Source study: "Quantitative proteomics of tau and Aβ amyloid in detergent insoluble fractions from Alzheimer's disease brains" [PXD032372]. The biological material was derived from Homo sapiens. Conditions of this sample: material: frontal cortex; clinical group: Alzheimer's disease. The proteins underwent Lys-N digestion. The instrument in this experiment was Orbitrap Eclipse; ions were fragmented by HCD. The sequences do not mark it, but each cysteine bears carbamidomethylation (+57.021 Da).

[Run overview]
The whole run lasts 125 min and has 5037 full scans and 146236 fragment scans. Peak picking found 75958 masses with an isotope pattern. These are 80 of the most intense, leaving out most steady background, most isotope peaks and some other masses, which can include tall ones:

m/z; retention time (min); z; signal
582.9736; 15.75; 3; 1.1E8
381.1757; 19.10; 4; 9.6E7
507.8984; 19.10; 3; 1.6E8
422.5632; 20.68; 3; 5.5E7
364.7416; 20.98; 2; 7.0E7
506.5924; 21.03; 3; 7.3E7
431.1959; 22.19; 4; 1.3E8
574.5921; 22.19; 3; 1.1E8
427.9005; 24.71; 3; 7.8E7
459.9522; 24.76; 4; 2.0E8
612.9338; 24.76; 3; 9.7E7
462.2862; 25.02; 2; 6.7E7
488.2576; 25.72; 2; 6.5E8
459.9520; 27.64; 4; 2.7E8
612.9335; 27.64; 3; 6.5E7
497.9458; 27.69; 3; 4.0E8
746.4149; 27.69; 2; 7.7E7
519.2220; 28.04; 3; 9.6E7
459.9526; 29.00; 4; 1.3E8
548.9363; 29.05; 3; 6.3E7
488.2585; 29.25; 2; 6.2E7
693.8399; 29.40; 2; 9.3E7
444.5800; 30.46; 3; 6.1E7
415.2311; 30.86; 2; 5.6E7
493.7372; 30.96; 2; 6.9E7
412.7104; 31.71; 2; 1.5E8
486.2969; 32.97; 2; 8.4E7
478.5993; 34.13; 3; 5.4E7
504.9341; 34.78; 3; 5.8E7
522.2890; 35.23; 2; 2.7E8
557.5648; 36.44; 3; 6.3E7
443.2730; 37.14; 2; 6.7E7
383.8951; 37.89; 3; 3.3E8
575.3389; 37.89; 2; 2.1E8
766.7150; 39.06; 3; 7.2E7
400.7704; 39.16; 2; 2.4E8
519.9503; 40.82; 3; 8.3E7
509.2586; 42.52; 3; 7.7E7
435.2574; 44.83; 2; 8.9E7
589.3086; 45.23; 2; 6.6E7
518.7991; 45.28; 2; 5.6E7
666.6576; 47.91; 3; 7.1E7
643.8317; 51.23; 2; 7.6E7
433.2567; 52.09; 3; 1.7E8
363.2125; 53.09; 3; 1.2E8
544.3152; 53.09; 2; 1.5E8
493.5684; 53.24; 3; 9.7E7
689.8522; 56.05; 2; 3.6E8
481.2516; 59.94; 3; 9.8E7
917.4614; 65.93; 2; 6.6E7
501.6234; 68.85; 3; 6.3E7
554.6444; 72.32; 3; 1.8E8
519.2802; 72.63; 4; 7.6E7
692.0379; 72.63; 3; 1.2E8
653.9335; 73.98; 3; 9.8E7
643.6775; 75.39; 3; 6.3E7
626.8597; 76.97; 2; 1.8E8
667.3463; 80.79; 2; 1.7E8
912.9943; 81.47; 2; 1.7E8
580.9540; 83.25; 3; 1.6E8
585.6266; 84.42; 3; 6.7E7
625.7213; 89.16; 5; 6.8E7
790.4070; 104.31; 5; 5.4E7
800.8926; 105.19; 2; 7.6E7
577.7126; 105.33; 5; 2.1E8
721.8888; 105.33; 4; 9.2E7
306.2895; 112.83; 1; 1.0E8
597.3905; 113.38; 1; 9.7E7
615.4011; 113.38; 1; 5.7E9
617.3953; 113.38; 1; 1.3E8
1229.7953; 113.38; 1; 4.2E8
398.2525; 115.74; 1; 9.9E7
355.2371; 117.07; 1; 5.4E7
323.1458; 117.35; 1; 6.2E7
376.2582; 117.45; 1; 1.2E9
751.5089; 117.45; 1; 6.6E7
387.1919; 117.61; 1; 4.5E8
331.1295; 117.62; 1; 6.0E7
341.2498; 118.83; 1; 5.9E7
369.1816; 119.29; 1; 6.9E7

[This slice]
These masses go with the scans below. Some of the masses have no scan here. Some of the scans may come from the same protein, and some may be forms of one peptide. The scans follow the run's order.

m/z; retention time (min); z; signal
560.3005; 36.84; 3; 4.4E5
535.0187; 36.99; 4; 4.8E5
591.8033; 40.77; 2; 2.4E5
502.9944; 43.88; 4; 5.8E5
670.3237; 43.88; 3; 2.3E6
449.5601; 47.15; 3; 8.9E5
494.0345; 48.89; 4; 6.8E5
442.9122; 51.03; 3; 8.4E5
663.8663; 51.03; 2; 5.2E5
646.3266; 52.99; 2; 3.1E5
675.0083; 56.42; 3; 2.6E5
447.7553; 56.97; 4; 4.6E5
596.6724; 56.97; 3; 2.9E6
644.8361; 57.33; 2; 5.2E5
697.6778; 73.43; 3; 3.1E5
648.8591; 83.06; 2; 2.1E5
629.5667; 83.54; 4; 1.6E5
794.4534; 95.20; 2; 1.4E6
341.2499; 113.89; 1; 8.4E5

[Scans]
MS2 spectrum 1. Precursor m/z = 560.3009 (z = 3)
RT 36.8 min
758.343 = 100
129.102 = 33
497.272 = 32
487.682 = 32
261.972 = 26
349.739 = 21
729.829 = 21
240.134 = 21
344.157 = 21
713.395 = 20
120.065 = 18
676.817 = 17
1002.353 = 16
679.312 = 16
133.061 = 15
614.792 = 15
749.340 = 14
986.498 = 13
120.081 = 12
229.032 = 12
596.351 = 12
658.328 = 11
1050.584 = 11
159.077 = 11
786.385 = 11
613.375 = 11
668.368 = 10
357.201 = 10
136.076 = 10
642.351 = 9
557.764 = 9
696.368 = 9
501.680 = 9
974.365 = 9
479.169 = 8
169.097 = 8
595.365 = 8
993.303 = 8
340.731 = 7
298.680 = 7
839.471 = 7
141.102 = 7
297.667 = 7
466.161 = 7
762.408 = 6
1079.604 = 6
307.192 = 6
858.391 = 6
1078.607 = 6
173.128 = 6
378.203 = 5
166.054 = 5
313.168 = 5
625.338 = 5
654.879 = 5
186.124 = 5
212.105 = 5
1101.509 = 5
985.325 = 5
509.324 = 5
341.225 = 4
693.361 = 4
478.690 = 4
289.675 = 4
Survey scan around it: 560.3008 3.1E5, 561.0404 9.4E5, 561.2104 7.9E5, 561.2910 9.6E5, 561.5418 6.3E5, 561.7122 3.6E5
Candidates:
* KEPAAPVSIQRSAPGGGG (prob. 0.90)
Source protein: LIM and SH3 domain protein 1 (LASP1, Q14847)
Fragment ions:
| m/z | ion |
|---|---|
| 133.061 | y2 |
| 169.097 | b3-H2O(2+) |
| 240.134 | b2-H2O |
| 297.667 | b6(2+) |
| 344.157 | y5 |
| 497.272 | b5 |
| 658.328 | y8 |
| 668.368 | b13(2+) |
| 762.408 | b8-H2O |
| 786.385 | y9 |
| 986.498 | y11 |

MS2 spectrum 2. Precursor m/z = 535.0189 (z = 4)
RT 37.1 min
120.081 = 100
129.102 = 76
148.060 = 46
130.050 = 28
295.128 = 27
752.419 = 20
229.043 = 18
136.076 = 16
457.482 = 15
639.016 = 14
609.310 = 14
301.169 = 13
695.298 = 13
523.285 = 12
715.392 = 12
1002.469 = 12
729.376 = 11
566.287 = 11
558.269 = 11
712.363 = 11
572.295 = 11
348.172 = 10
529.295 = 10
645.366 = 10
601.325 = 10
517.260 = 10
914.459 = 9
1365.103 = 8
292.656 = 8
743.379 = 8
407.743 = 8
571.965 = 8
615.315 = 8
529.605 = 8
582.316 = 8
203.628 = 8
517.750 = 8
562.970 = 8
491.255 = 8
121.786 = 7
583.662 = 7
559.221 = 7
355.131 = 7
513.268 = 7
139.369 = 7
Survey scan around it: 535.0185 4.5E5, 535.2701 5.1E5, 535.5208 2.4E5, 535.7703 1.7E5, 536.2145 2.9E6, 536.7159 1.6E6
Candidates:
* KKTQDQISNIKYHEEFE (prob. 0.90)
Source protein: LIM and SH3 domain protein 1 (LASP1, Q14847)
Fragment ions:
| m/z | ion |
|---|---|
| 120.081 | F immonium |
| 129.102 | b2(2+) |
| 130.050 | y1-H2O |
| 136.076 | Y immonium |
| 148.060 | y1 |
| 292.656 | b5-NH3(2+) |
| 295.128 | y2 |
| 301.169 | b5(2+) |
| 513.268 | b9-H2O(2+) |
| 558.269 | internal-KYHE |
| 571.965 | b14(3+) |
| 572.295 | b14(3+) M+1 |
| 601.325 | b5 |
| 712.363 | b6-NH3 |
| 715.392 | b12-H2O(2+) |
| 729.376 | b6 |

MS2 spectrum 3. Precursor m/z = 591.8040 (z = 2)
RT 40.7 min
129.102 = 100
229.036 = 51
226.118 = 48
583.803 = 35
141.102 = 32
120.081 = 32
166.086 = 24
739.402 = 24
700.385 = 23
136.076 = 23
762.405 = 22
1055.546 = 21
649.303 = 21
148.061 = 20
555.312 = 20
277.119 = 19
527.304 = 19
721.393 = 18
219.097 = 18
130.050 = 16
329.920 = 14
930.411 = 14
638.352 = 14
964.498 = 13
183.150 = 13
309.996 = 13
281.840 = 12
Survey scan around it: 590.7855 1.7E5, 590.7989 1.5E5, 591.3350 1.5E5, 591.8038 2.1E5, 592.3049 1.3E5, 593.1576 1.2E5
Candidates:
* KSPELPSPQAE (prob. 0.90)
Source protein: Mitochondrial disaggregase (CLPB, Q9H078)
Fragment ions:
| m/z | ion |
|---|---|
| 130.050 | y1-H2O |
| 148.061 | y1 |
| 219.097 | y2 |
| 555.312 | b5 |
| 721.393 | b7-H2O |
| 739.402 | b7 |
| 964.498 | b9 |

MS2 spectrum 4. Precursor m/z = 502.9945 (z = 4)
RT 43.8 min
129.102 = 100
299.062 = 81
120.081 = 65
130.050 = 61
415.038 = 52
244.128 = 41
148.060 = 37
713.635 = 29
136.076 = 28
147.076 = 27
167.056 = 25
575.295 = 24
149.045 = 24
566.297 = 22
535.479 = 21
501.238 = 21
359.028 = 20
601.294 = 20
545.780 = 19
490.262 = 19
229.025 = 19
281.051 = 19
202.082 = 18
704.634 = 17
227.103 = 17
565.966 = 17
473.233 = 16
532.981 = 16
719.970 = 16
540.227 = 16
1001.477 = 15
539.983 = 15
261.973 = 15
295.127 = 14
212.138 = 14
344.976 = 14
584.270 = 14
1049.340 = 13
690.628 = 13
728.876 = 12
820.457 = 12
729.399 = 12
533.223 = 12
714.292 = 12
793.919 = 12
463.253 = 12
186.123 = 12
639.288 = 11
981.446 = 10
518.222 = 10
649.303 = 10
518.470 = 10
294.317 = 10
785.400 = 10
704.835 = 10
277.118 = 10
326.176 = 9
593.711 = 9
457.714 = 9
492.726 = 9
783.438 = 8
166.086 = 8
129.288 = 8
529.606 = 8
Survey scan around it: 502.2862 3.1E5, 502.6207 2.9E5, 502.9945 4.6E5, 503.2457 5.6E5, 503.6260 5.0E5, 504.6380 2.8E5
Relative to scan 2, this peptide measures about 128.10 Da lighter. Recurring here: that scan's y1 and y2. Moved by the same mass: scan 2's b5 to 473.233 (b4 here).
Candidates:
* KTQDQISNIKYHEEFE (prob. 0.90)
Source protein: LIM and SH3 domain protein 1 (LASP1, Q14847)
Fragment ions:
| m/z | ion |
|---|---|
| 120.081 | F immonium |
| 130.050 | y1-H2O |
| 136.076 | Y immonium |
| 148.060 | y1 |
| 212.138 | b2-H2O |
| 277.118 | y2-H2O |
| 295.127 | y2 |
| 473.233 | b4 |
| 584.270 | b5-NH3 |
| 601.294 | b5 |
| 639.288 | y10-H2O(2+) |
| 704.835 | y11(2+) |
| 728.876 | b12(2+) |

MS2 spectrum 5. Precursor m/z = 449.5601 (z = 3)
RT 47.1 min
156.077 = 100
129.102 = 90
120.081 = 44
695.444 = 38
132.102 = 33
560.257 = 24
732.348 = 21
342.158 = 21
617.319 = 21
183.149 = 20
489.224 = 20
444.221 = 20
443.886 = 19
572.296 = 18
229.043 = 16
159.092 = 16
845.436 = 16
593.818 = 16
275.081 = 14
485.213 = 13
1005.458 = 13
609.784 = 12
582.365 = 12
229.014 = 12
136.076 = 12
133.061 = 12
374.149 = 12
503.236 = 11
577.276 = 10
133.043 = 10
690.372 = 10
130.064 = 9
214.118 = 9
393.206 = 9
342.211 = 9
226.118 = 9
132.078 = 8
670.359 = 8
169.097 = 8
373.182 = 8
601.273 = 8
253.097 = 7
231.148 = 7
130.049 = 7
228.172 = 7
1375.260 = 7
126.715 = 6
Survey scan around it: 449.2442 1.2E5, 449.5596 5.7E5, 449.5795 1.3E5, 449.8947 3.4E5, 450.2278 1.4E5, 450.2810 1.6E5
Candidates:
* KVNCLDKFWH (prob. 0.99)
Source protein: LIM and SH3 domain protein 1 (LASP1, Q14847)
Fragment ions:
| m/z | ion |
|---|---|
| 120.081 | F immonium |
| 133.043 | C(cam) immonium |
| 156.077 | y1 |
| 159.092 | W immonium |
| 214.118 | internal-VN |
| 228.172 | b2 |
| 275.081 | internal-NC |
| 342.158 | y2 |
| 342.211 | b3 |
| 374.149 | internal-VNC |
| 443.886 | parent-NH3(3+) |
| 444.221 | parent-NH3(3+) M+1 |
| 485.213 | b4-NH3 |
| 489.224 | y3 |
| 503.236 | y7(2+) |
| 560.257 | y8(2+) |
| 577.276 | internal-DKFW |
| 601.273 | y9-NH3(2+) |
| 609.784 | y9(2+) |
| 617.319 | y4 |
| 732.348 | y5 |
| 845.436 | y6 |
| 1005.458 | y7 |

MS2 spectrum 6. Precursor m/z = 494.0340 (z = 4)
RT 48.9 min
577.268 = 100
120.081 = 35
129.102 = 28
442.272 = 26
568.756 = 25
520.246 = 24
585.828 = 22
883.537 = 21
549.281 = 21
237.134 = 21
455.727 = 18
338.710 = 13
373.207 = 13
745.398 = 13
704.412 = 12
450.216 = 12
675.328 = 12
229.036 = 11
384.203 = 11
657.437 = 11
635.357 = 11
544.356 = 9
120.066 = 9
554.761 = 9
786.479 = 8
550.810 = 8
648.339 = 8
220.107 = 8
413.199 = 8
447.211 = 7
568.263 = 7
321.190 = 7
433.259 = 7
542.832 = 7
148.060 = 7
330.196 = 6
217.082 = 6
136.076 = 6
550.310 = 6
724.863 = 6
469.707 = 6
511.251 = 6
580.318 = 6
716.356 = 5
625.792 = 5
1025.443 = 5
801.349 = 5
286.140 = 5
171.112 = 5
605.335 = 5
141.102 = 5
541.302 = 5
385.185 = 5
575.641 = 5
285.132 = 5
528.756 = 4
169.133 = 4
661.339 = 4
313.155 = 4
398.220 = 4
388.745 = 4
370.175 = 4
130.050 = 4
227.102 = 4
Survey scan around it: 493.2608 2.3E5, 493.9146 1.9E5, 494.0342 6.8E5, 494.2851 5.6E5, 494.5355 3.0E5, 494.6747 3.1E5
Candidates:
* KGKGFSVVADTPELQRIK (prob. 0.90)
Source protein: LIM and SH3 domain protein 1 (LASP1, Q14847)
Fragment ions:
| m/z | ion |
|---|---|
| 120.081 | F immonium |
| 129.102 | y1-H2O |
| 286.140 | internal-VAD |
| 433.259 | y7-H2O(2+) |
| 442.272 | y7(2+) |
| 541.302 | y9-H2O(2+) |
| 544.356 | y4 |
| 550.310 | y9(2+) |
| 550.810 | y9(2+) M+1 |
| 585.828 | y10(2+) |
| 605.335 | b6 |
| 635.357 | y11(2+) |
| 657.437 | y5 |
| 704.412 | b7 |
| 786.479 | y6 |
| 883.537 | y7 |

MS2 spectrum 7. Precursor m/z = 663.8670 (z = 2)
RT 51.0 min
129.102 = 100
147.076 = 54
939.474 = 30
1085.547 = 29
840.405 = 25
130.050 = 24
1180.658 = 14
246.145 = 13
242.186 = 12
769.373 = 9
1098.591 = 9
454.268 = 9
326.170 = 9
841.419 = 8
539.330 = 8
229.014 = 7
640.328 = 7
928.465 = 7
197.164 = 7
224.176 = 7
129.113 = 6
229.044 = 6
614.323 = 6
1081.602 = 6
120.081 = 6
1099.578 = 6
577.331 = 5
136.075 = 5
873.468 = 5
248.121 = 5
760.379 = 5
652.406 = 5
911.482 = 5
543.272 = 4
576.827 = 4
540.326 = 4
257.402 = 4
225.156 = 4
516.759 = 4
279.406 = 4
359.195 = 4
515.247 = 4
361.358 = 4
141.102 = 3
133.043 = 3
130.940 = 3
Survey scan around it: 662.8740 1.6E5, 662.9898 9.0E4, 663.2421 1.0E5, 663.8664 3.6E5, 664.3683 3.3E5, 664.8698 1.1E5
Candidates:
* KLPDLKDAEAVQ (prob. 0.90)
Source protein: Mitochondrial import receptor subunit TOM20 homolog (TOMM20, Q15388)
Fragment ions:
| m/z | ion |
|---|---|
| 130.050 | y1-NH3 |
| 147.076 | y1 |
| 224.176 | b2-H2O |
| 225.156 | b2-NH3 |
| 242.186 | b2 |
| 246.145 | y2 |
| 326.170 | internal-LPD |
| 454.268 | b4 |
| 543.272 | y10(2+) |
| 640.328 | internal-PDLKDA |
| 760.379 | y7 |
| 873.468 | y8 |
| 1085.547 | y10 |
| 1180.658 | b11 |

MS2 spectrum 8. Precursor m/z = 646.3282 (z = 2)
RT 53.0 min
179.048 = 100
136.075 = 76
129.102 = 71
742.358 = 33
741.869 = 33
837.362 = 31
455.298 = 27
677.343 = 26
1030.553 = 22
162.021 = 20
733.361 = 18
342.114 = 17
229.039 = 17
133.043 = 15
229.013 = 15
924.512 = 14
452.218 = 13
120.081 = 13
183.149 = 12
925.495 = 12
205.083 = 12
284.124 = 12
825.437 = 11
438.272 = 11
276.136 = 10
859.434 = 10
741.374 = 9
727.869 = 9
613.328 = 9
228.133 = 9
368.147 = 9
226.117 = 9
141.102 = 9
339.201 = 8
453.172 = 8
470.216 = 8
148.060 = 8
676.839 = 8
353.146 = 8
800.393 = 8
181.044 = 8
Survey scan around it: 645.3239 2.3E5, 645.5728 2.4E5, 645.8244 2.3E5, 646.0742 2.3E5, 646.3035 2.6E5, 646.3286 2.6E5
Candidates:
* KNLVPGESVYGE (prob. 0.90)
Source protein: rRNA 2'-O-methyltransferase fibrillarin (FBL, P22087)
Fragment ions:
| m/z | ion |
|---|---|
| 136.075 | Y immonium |
| 148.060 | y1 |
| 205.083 | y2 |
| 226.117 | b2-NH3 |
| 284.124 | internal-PGE |
| 339.201 | b3-NH3 |
| 368.147 | y3 |
| 438.272 | b4-NH3 |
| 455.298 | b4 |
| 825.437 | b8 |
| 837.362 | y8 |
| 924.512 | b9 |

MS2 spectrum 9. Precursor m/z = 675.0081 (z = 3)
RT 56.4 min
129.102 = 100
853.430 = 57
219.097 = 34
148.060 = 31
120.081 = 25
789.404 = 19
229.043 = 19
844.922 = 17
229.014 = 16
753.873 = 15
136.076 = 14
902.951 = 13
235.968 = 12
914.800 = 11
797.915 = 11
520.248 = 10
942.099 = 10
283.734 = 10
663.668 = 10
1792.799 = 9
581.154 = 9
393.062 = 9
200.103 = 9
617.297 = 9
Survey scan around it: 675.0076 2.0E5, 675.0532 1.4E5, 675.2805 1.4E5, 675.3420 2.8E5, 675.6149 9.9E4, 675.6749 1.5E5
Candidates:
* KVSSQSFSEIERQAQVAE (prob. 0.90)
Source protein: ADP-ribosylation factor GTPase-activating protein 2 (ARFGAP2, Q8N6H7)
Fragment ions:
| m/z | ion |
|---|---|
| 120.081 | F immonium |
| 148.060 | y1 |
| 200.103 | internal-QA |
| 219.097 | y2 |
| 753.873 | b13(2+) |
| 789.404 | b14(2+) |
| 844.922 | b15-NH3(2+) |
| 853.430 | b15(2+) |
| 902.951 | b16(2+) |

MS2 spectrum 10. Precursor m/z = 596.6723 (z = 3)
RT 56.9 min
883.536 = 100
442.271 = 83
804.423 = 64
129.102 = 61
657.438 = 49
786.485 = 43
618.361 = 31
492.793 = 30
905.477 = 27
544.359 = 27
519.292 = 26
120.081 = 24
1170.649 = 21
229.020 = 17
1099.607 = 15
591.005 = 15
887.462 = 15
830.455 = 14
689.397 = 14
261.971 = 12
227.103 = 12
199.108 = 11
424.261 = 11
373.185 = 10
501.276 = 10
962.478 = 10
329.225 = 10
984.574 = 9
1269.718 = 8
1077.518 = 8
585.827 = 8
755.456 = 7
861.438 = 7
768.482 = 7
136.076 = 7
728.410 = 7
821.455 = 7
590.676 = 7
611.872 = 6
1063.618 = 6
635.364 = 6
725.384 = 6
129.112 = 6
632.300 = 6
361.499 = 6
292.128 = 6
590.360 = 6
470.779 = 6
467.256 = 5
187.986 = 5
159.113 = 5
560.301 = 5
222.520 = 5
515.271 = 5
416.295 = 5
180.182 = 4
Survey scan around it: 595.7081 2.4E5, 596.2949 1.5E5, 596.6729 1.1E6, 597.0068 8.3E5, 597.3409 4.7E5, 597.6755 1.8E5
Relative to scan 6, the neutral mass is about 185.11 Da lighter. The peaks in common include that scan's y4, y5, y6, y7, y7(2+), y10(2+) and y11(2+). Shifted by that mass: that scan's b7 to 519.292 (b5 here).
Candidates:
* KGFSVVADTPELQRIK (prob. 0.99)
Source protein: LIM and SH3 domain protein 1 (LASP1, Q14847)
Fragment ions:
| m/z | ion |
|---|---|
| 120.081 | F immonium |
| 129.102 | y1-H2O |
| 129.112 | R immonium |
| 199.108 | internal-TP |
| 227.103 | internal-PE |
| 292.128 | internal-GFS |
| 329.225 | y5(2+) |
| 416.295 | y3 |
| 442.271 | y7(2+) |
| 492.793 | y8(2+) |
| 501.276 | b5-H2O |
| 519.292 | b5 |
| 544.359 | y4 |
| 585.827 | y10(2+) |
| 590.676 | parent-H2O(3+) |
| 591.005 | parent-NH3(3+) |
| 618.361 | b6 |
| 635.364 | y11(2+) |
| 657.438 | y5 |
| 689.397 | b7 |
| 728.410 | y13(2+) |
| 768.482 | y6-H2O |
| 786.485 | y6 |
| 804.423 | b8 |
| 821.455 | b15(2+) |
| 830.455 | y15(2+) |
| 883.536 | y7 |
| 887.462 | b9-H2O |
| 905.477 | b9 |
| 984.574 | y8 |
| 1099.607 | y9 |
| 1170.649 | y10 |
| 1269.718 | y11 |

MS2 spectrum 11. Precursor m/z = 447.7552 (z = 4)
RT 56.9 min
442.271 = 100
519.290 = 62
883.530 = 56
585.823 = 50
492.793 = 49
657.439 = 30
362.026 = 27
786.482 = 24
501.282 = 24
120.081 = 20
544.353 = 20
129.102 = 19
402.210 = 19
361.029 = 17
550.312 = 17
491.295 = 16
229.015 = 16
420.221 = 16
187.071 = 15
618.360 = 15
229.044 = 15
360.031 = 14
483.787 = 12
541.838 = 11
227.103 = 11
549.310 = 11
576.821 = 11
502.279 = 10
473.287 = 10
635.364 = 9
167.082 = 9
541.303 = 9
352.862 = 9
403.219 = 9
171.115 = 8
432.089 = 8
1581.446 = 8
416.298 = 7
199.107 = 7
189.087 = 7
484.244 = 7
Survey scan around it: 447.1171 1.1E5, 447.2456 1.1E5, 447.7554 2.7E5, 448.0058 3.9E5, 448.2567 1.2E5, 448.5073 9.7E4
The same neutral mass as scan 10, at another charge and at about the same time. Recurring here: that scan's y4, y5, y6, y7, y7(2+), y8(2+), y10(2+) and y11(2+).
Candidates:
* KGFSVVADTPELQRIK (prob. 0.99)
Source protein: LIM and SH3 domain protein 1 (LASP1, Q14847)
Fragment ions:
| m/z | ion |
|---|---|
| 120.081 | F immonium |
| 129.102 | y1-H2O |
| 187.071 | internal-AD |
| 199.107 | internal-TP |
| 227.103 | internal-PE |
| 402.210 | b4-H2O |
| 416.298 | y3 |
| 420.221 | b4 |
| 442.271 | y7(2+) |
| 483.787 | y8-H2O(2+) |
| 491.295 | a5 |
| 492.793 | y8(2+) |
| 501.282 | b5-H2O |
| 519.290 | b5 |
| 541.303 | y9-H2O(2+) |
| 544.353 | y4 |
| 550.312 | y9(2+) |
| 576.821 | y10-H2O(2+) |
| 585.823 | y10(2+) |
| 618.360 | b6 |
| 635.364 | y11(2+) |
| 657.439 | y5 |
| 786.482 | y6 |
| 883.530 | y7 |

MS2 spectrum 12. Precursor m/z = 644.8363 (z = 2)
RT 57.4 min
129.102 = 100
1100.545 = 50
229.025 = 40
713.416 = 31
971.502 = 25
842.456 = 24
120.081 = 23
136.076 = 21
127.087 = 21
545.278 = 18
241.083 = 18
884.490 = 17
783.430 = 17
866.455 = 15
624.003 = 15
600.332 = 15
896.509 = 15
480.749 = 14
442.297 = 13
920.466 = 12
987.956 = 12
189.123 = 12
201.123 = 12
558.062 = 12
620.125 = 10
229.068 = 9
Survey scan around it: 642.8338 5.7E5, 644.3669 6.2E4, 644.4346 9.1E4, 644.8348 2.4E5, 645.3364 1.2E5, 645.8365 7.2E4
Candidates:
* KASAELIEEEVA (prob. 0.90)
Source protein: Histidine--tRNA ligase, cytoplasmic (HARS1, P12081)
Fragment ions:
| m/z | ion |
|---|---|
| 189.123 | y2 |
| 600.332 | b6 |
| 713.416 | b7 |
| 842.456 | b8 |
| 971.502 | b9 |
| 1100.545 | b10 |

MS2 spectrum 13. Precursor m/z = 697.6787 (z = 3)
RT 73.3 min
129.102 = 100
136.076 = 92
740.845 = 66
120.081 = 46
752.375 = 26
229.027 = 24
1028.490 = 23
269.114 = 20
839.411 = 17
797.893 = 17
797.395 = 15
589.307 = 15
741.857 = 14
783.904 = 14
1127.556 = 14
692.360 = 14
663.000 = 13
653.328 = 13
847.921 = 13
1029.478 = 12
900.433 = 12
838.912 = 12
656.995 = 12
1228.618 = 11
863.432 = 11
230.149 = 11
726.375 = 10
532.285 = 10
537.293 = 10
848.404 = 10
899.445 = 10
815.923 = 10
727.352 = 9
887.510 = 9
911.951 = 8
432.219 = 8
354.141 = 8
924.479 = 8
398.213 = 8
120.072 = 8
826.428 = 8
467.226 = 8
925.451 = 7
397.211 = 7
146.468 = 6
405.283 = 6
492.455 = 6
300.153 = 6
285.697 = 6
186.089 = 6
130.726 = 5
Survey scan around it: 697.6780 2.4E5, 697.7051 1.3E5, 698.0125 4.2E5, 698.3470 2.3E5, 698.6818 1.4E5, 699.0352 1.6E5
Candidates:
* KGAGAFGYFEVTHDITKYS (prob. 0.99)
Source protein: Catalase (CAT, P04040)
Fragment ions:
| m/z | ion |
|---|---|
| 120.081 | b3-H2O(2+) |
| 136.076 | Y immonium |
| 186.089 | internal-GAG |
| 269.114 | y2 |
| 354.141 | internal-THD |
| 397.211 | y3 |
| 432.219 | y7(2+) |
| 467.226 | internal-EVTH |
| 532.285 | b6 |
| 589.307 | b7 |
| 726.375 | y6 |
| 740.845 | b14(2+) |
| 752.375 | b8 |
| 797.395 | b15(2+) |
| 797.893 | b15(2+) M+1 |
| 838.912 | b16-H2O(2+) |
| 839.411 | b16-NH3(2+) |
| 847.921 | b16(2+) |
| 863.432 | y7 |
| 899.445 | b9 |
| 911.951 | b17(2+) |
| 1028.490 | b10 |
| 1127.556 | b11 |
| 1228.618 | b12 |

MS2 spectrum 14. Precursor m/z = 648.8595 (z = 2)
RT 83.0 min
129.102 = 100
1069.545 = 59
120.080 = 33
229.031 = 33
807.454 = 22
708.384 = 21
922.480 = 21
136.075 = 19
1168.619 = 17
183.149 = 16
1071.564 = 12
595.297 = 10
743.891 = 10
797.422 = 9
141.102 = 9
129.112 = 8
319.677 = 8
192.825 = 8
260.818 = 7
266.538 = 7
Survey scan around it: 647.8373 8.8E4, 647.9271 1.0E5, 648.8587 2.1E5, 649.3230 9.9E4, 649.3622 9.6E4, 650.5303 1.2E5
Candidates:
* KVFDVIIRCF (prob. 0.99)
Source protein: Histidine--tRNA ligase, cytoplasmic (HARS1, P12081)
Fragment ions:
| m/z | ion |
|---|---|
| 120.080 | F immonium |
| 129.112 | R immonium |
| 595.297 | y4 |
| 708.384 | y5 |
| 807.454 | y6 |
| 922.480 | y7 |
| 1069.545 | y8 |
| 1168.619 | y9 |

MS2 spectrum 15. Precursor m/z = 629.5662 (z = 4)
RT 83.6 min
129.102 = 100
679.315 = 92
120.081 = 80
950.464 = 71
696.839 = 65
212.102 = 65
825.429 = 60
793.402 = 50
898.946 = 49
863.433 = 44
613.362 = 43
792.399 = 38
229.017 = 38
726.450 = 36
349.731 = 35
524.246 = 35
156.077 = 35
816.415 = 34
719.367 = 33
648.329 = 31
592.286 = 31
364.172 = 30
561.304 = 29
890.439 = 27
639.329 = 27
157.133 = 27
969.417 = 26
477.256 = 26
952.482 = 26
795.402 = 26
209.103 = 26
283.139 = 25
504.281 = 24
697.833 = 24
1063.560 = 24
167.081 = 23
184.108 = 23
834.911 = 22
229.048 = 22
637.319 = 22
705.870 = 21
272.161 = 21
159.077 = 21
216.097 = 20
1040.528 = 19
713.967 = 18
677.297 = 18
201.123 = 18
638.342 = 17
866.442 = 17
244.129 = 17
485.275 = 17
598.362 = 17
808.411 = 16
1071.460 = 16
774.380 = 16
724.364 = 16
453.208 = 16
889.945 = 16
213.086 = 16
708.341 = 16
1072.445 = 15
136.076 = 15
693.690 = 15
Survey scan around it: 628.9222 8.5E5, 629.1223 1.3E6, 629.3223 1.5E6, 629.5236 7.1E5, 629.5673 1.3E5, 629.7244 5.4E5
Candidates:
* KSSRSQLDLFDDVGTFASGPPKY (prob. 0.90)
Source protein: ADP-ribosylation factor GTPase-activating protein 2 (ARFGAP2, Q8N6H7)
Fragment ions:
| m/z | ion |
|---|---|
| 120.081 | F immonium |
| 136.076 | Y immonium |
| 216.097 | internal-ASG |
| 244.129 | y4-NH3(2+) |
| 504.281 | y4 |
| 561.304 | y5 |
| 639.329 | b11(2+) |
| 648.329 | y6 |
| 696.839 | b12(2+) |
| 719.367 | y7 |
| 816.415 | b15-H2O(2+) |
| 866.442 | y8 |
| 889.945 | b16-H2O(2+) |
| 890.439 | b16-NH3(2+) |
| 898.946 | b16(2+) |
| 950.464 | y9-NH3 |
Likely also present: KKVADALTNAVAHVDDM(ox)PNALSALSDLHAH, 5+, precursor 628.92. Ions: y1 156.077, y3 364.172, y4 477.256, y5 592.286, y6 679.315, b7 726.450, y7 792.399, y8 863.433, y10 1063.560

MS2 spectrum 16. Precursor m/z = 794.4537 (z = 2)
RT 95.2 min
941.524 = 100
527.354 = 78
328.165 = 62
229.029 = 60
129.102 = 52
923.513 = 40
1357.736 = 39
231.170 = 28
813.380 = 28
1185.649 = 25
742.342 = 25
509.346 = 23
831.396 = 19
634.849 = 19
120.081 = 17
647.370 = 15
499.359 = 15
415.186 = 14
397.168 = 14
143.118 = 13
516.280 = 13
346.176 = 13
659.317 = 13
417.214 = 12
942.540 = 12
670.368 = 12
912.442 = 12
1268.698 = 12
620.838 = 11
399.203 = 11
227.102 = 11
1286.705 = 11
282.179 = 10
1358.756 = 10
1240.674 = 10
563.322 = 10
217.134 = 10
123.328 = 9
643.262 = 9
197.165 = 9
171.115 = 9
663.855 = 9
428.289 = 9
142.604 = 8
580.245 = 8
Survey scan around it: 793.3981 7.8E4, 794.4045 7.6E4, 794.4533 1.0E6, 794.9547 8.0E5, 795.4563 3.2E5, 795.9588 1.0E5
Candidates:
* KVLSVPESTPFTAVL (prob. 0.90)
Source protein: Ubiquitin-fold modifier 1 (UFM1, P61960)
Fragment ions:
| m/z | ion |
|---|---|
| 120.081 | F immonium |
| 143.118 | internal-AV-CO |
| 171.115 | internal-AV |
| 227.102 | internal-PE |
| 231.170 | y2 |
| 328.165 | internal-TPF-H2O |
| 346.176 | internal-TPF |
| 417.214 | internal-PFTA |
| 428.289 | b4 |
| 499.359 | a5 |
| 509.346 | b5-H2O |
| 516.280 | internal-PFTAV |
| 527.354 | b5 |
| 634.849 | b12-H2O(2+) |
| 647.370 | y6 |
| 670.368 | b13-H2O(2+) |
| 923.513 | b9-H2O |
| 941.524 | b9 |
| 1185.649 | b11 |
| 1268.698 | b12-H2O |
| 1286.705 | b12 |
| 1357.736 | b13 |

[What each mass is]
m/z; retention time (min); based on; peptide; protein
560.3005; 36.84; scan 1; KEPAAPVSIQRSAPGGGG; LASP1
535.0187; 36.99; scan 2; KKTQDQISNIKYHEEFE; LASP1
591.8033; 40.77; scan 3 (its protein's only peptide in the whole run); KSPELPSPQAE; CLPB (rests on one peptide)
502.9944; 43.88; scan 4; KTQDQISNIKYHEEFE; LASP1
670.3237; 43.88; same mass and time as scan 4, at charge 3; KTQDQISNIKYHEEFE; LASP1
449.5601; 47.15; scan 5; KVNCLDKFWH; LASP1
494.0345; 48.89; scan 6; KGKGFSVVADTPELQRIK; LASP1
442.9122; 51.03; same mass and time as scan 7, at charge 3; KLPDLKDAEAVQ; TOMM20
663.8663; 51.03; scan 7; KLPDLKDAEAVQ; TOMM20
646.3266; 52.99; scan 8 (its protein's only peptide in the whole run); KNLVPGESVYGE; FBL (rests on one peptide)
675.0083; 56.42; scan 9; KVSSQSFSEIERQAQVAE; ARFGAP2
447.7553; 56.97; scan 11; KGFSVVADTPELQRIK; LASP1
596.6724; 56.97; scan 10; KGFSVVADTPELQRIK; LASP1
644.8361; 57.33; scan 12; KASAELIEEEVA; HARS1
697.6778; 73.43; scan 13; KGAGAFGYFEVTHDITKYS; CAT
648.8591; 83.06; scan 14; KVFDVIIRCF; HARS1
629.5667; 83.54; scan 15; KSSRSQLDLFDDVGTFASGPPKY; ARFGAP2
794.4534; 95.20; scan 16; KVLSVPESTPFTAVL; UFM1
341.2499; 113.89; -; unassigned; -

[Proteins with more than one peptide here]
- Scans 1, 2, 4, 5, 6, 10 and 11: 6 peptides of LIM and SH3 domain protein 1 (LASP1, Q14847). These scans cover residues 17-26, 94-127 and 187-204 of its 261 residues.
- Scans 9 and 15: 2 peptides of ADP-ribosylation factor GTPase-activating protein 2 (ARFGAP2, Q8N6H7). These scans cover residues 235-252 and 336-358 of its 521 residues.
- Scans 12 and 14: 2 peptides of Histidine--tRNA ligase, cytoplasmic (HARS1, P12081). These scans cover residues 25-36 and 75-84 of its 509 residues.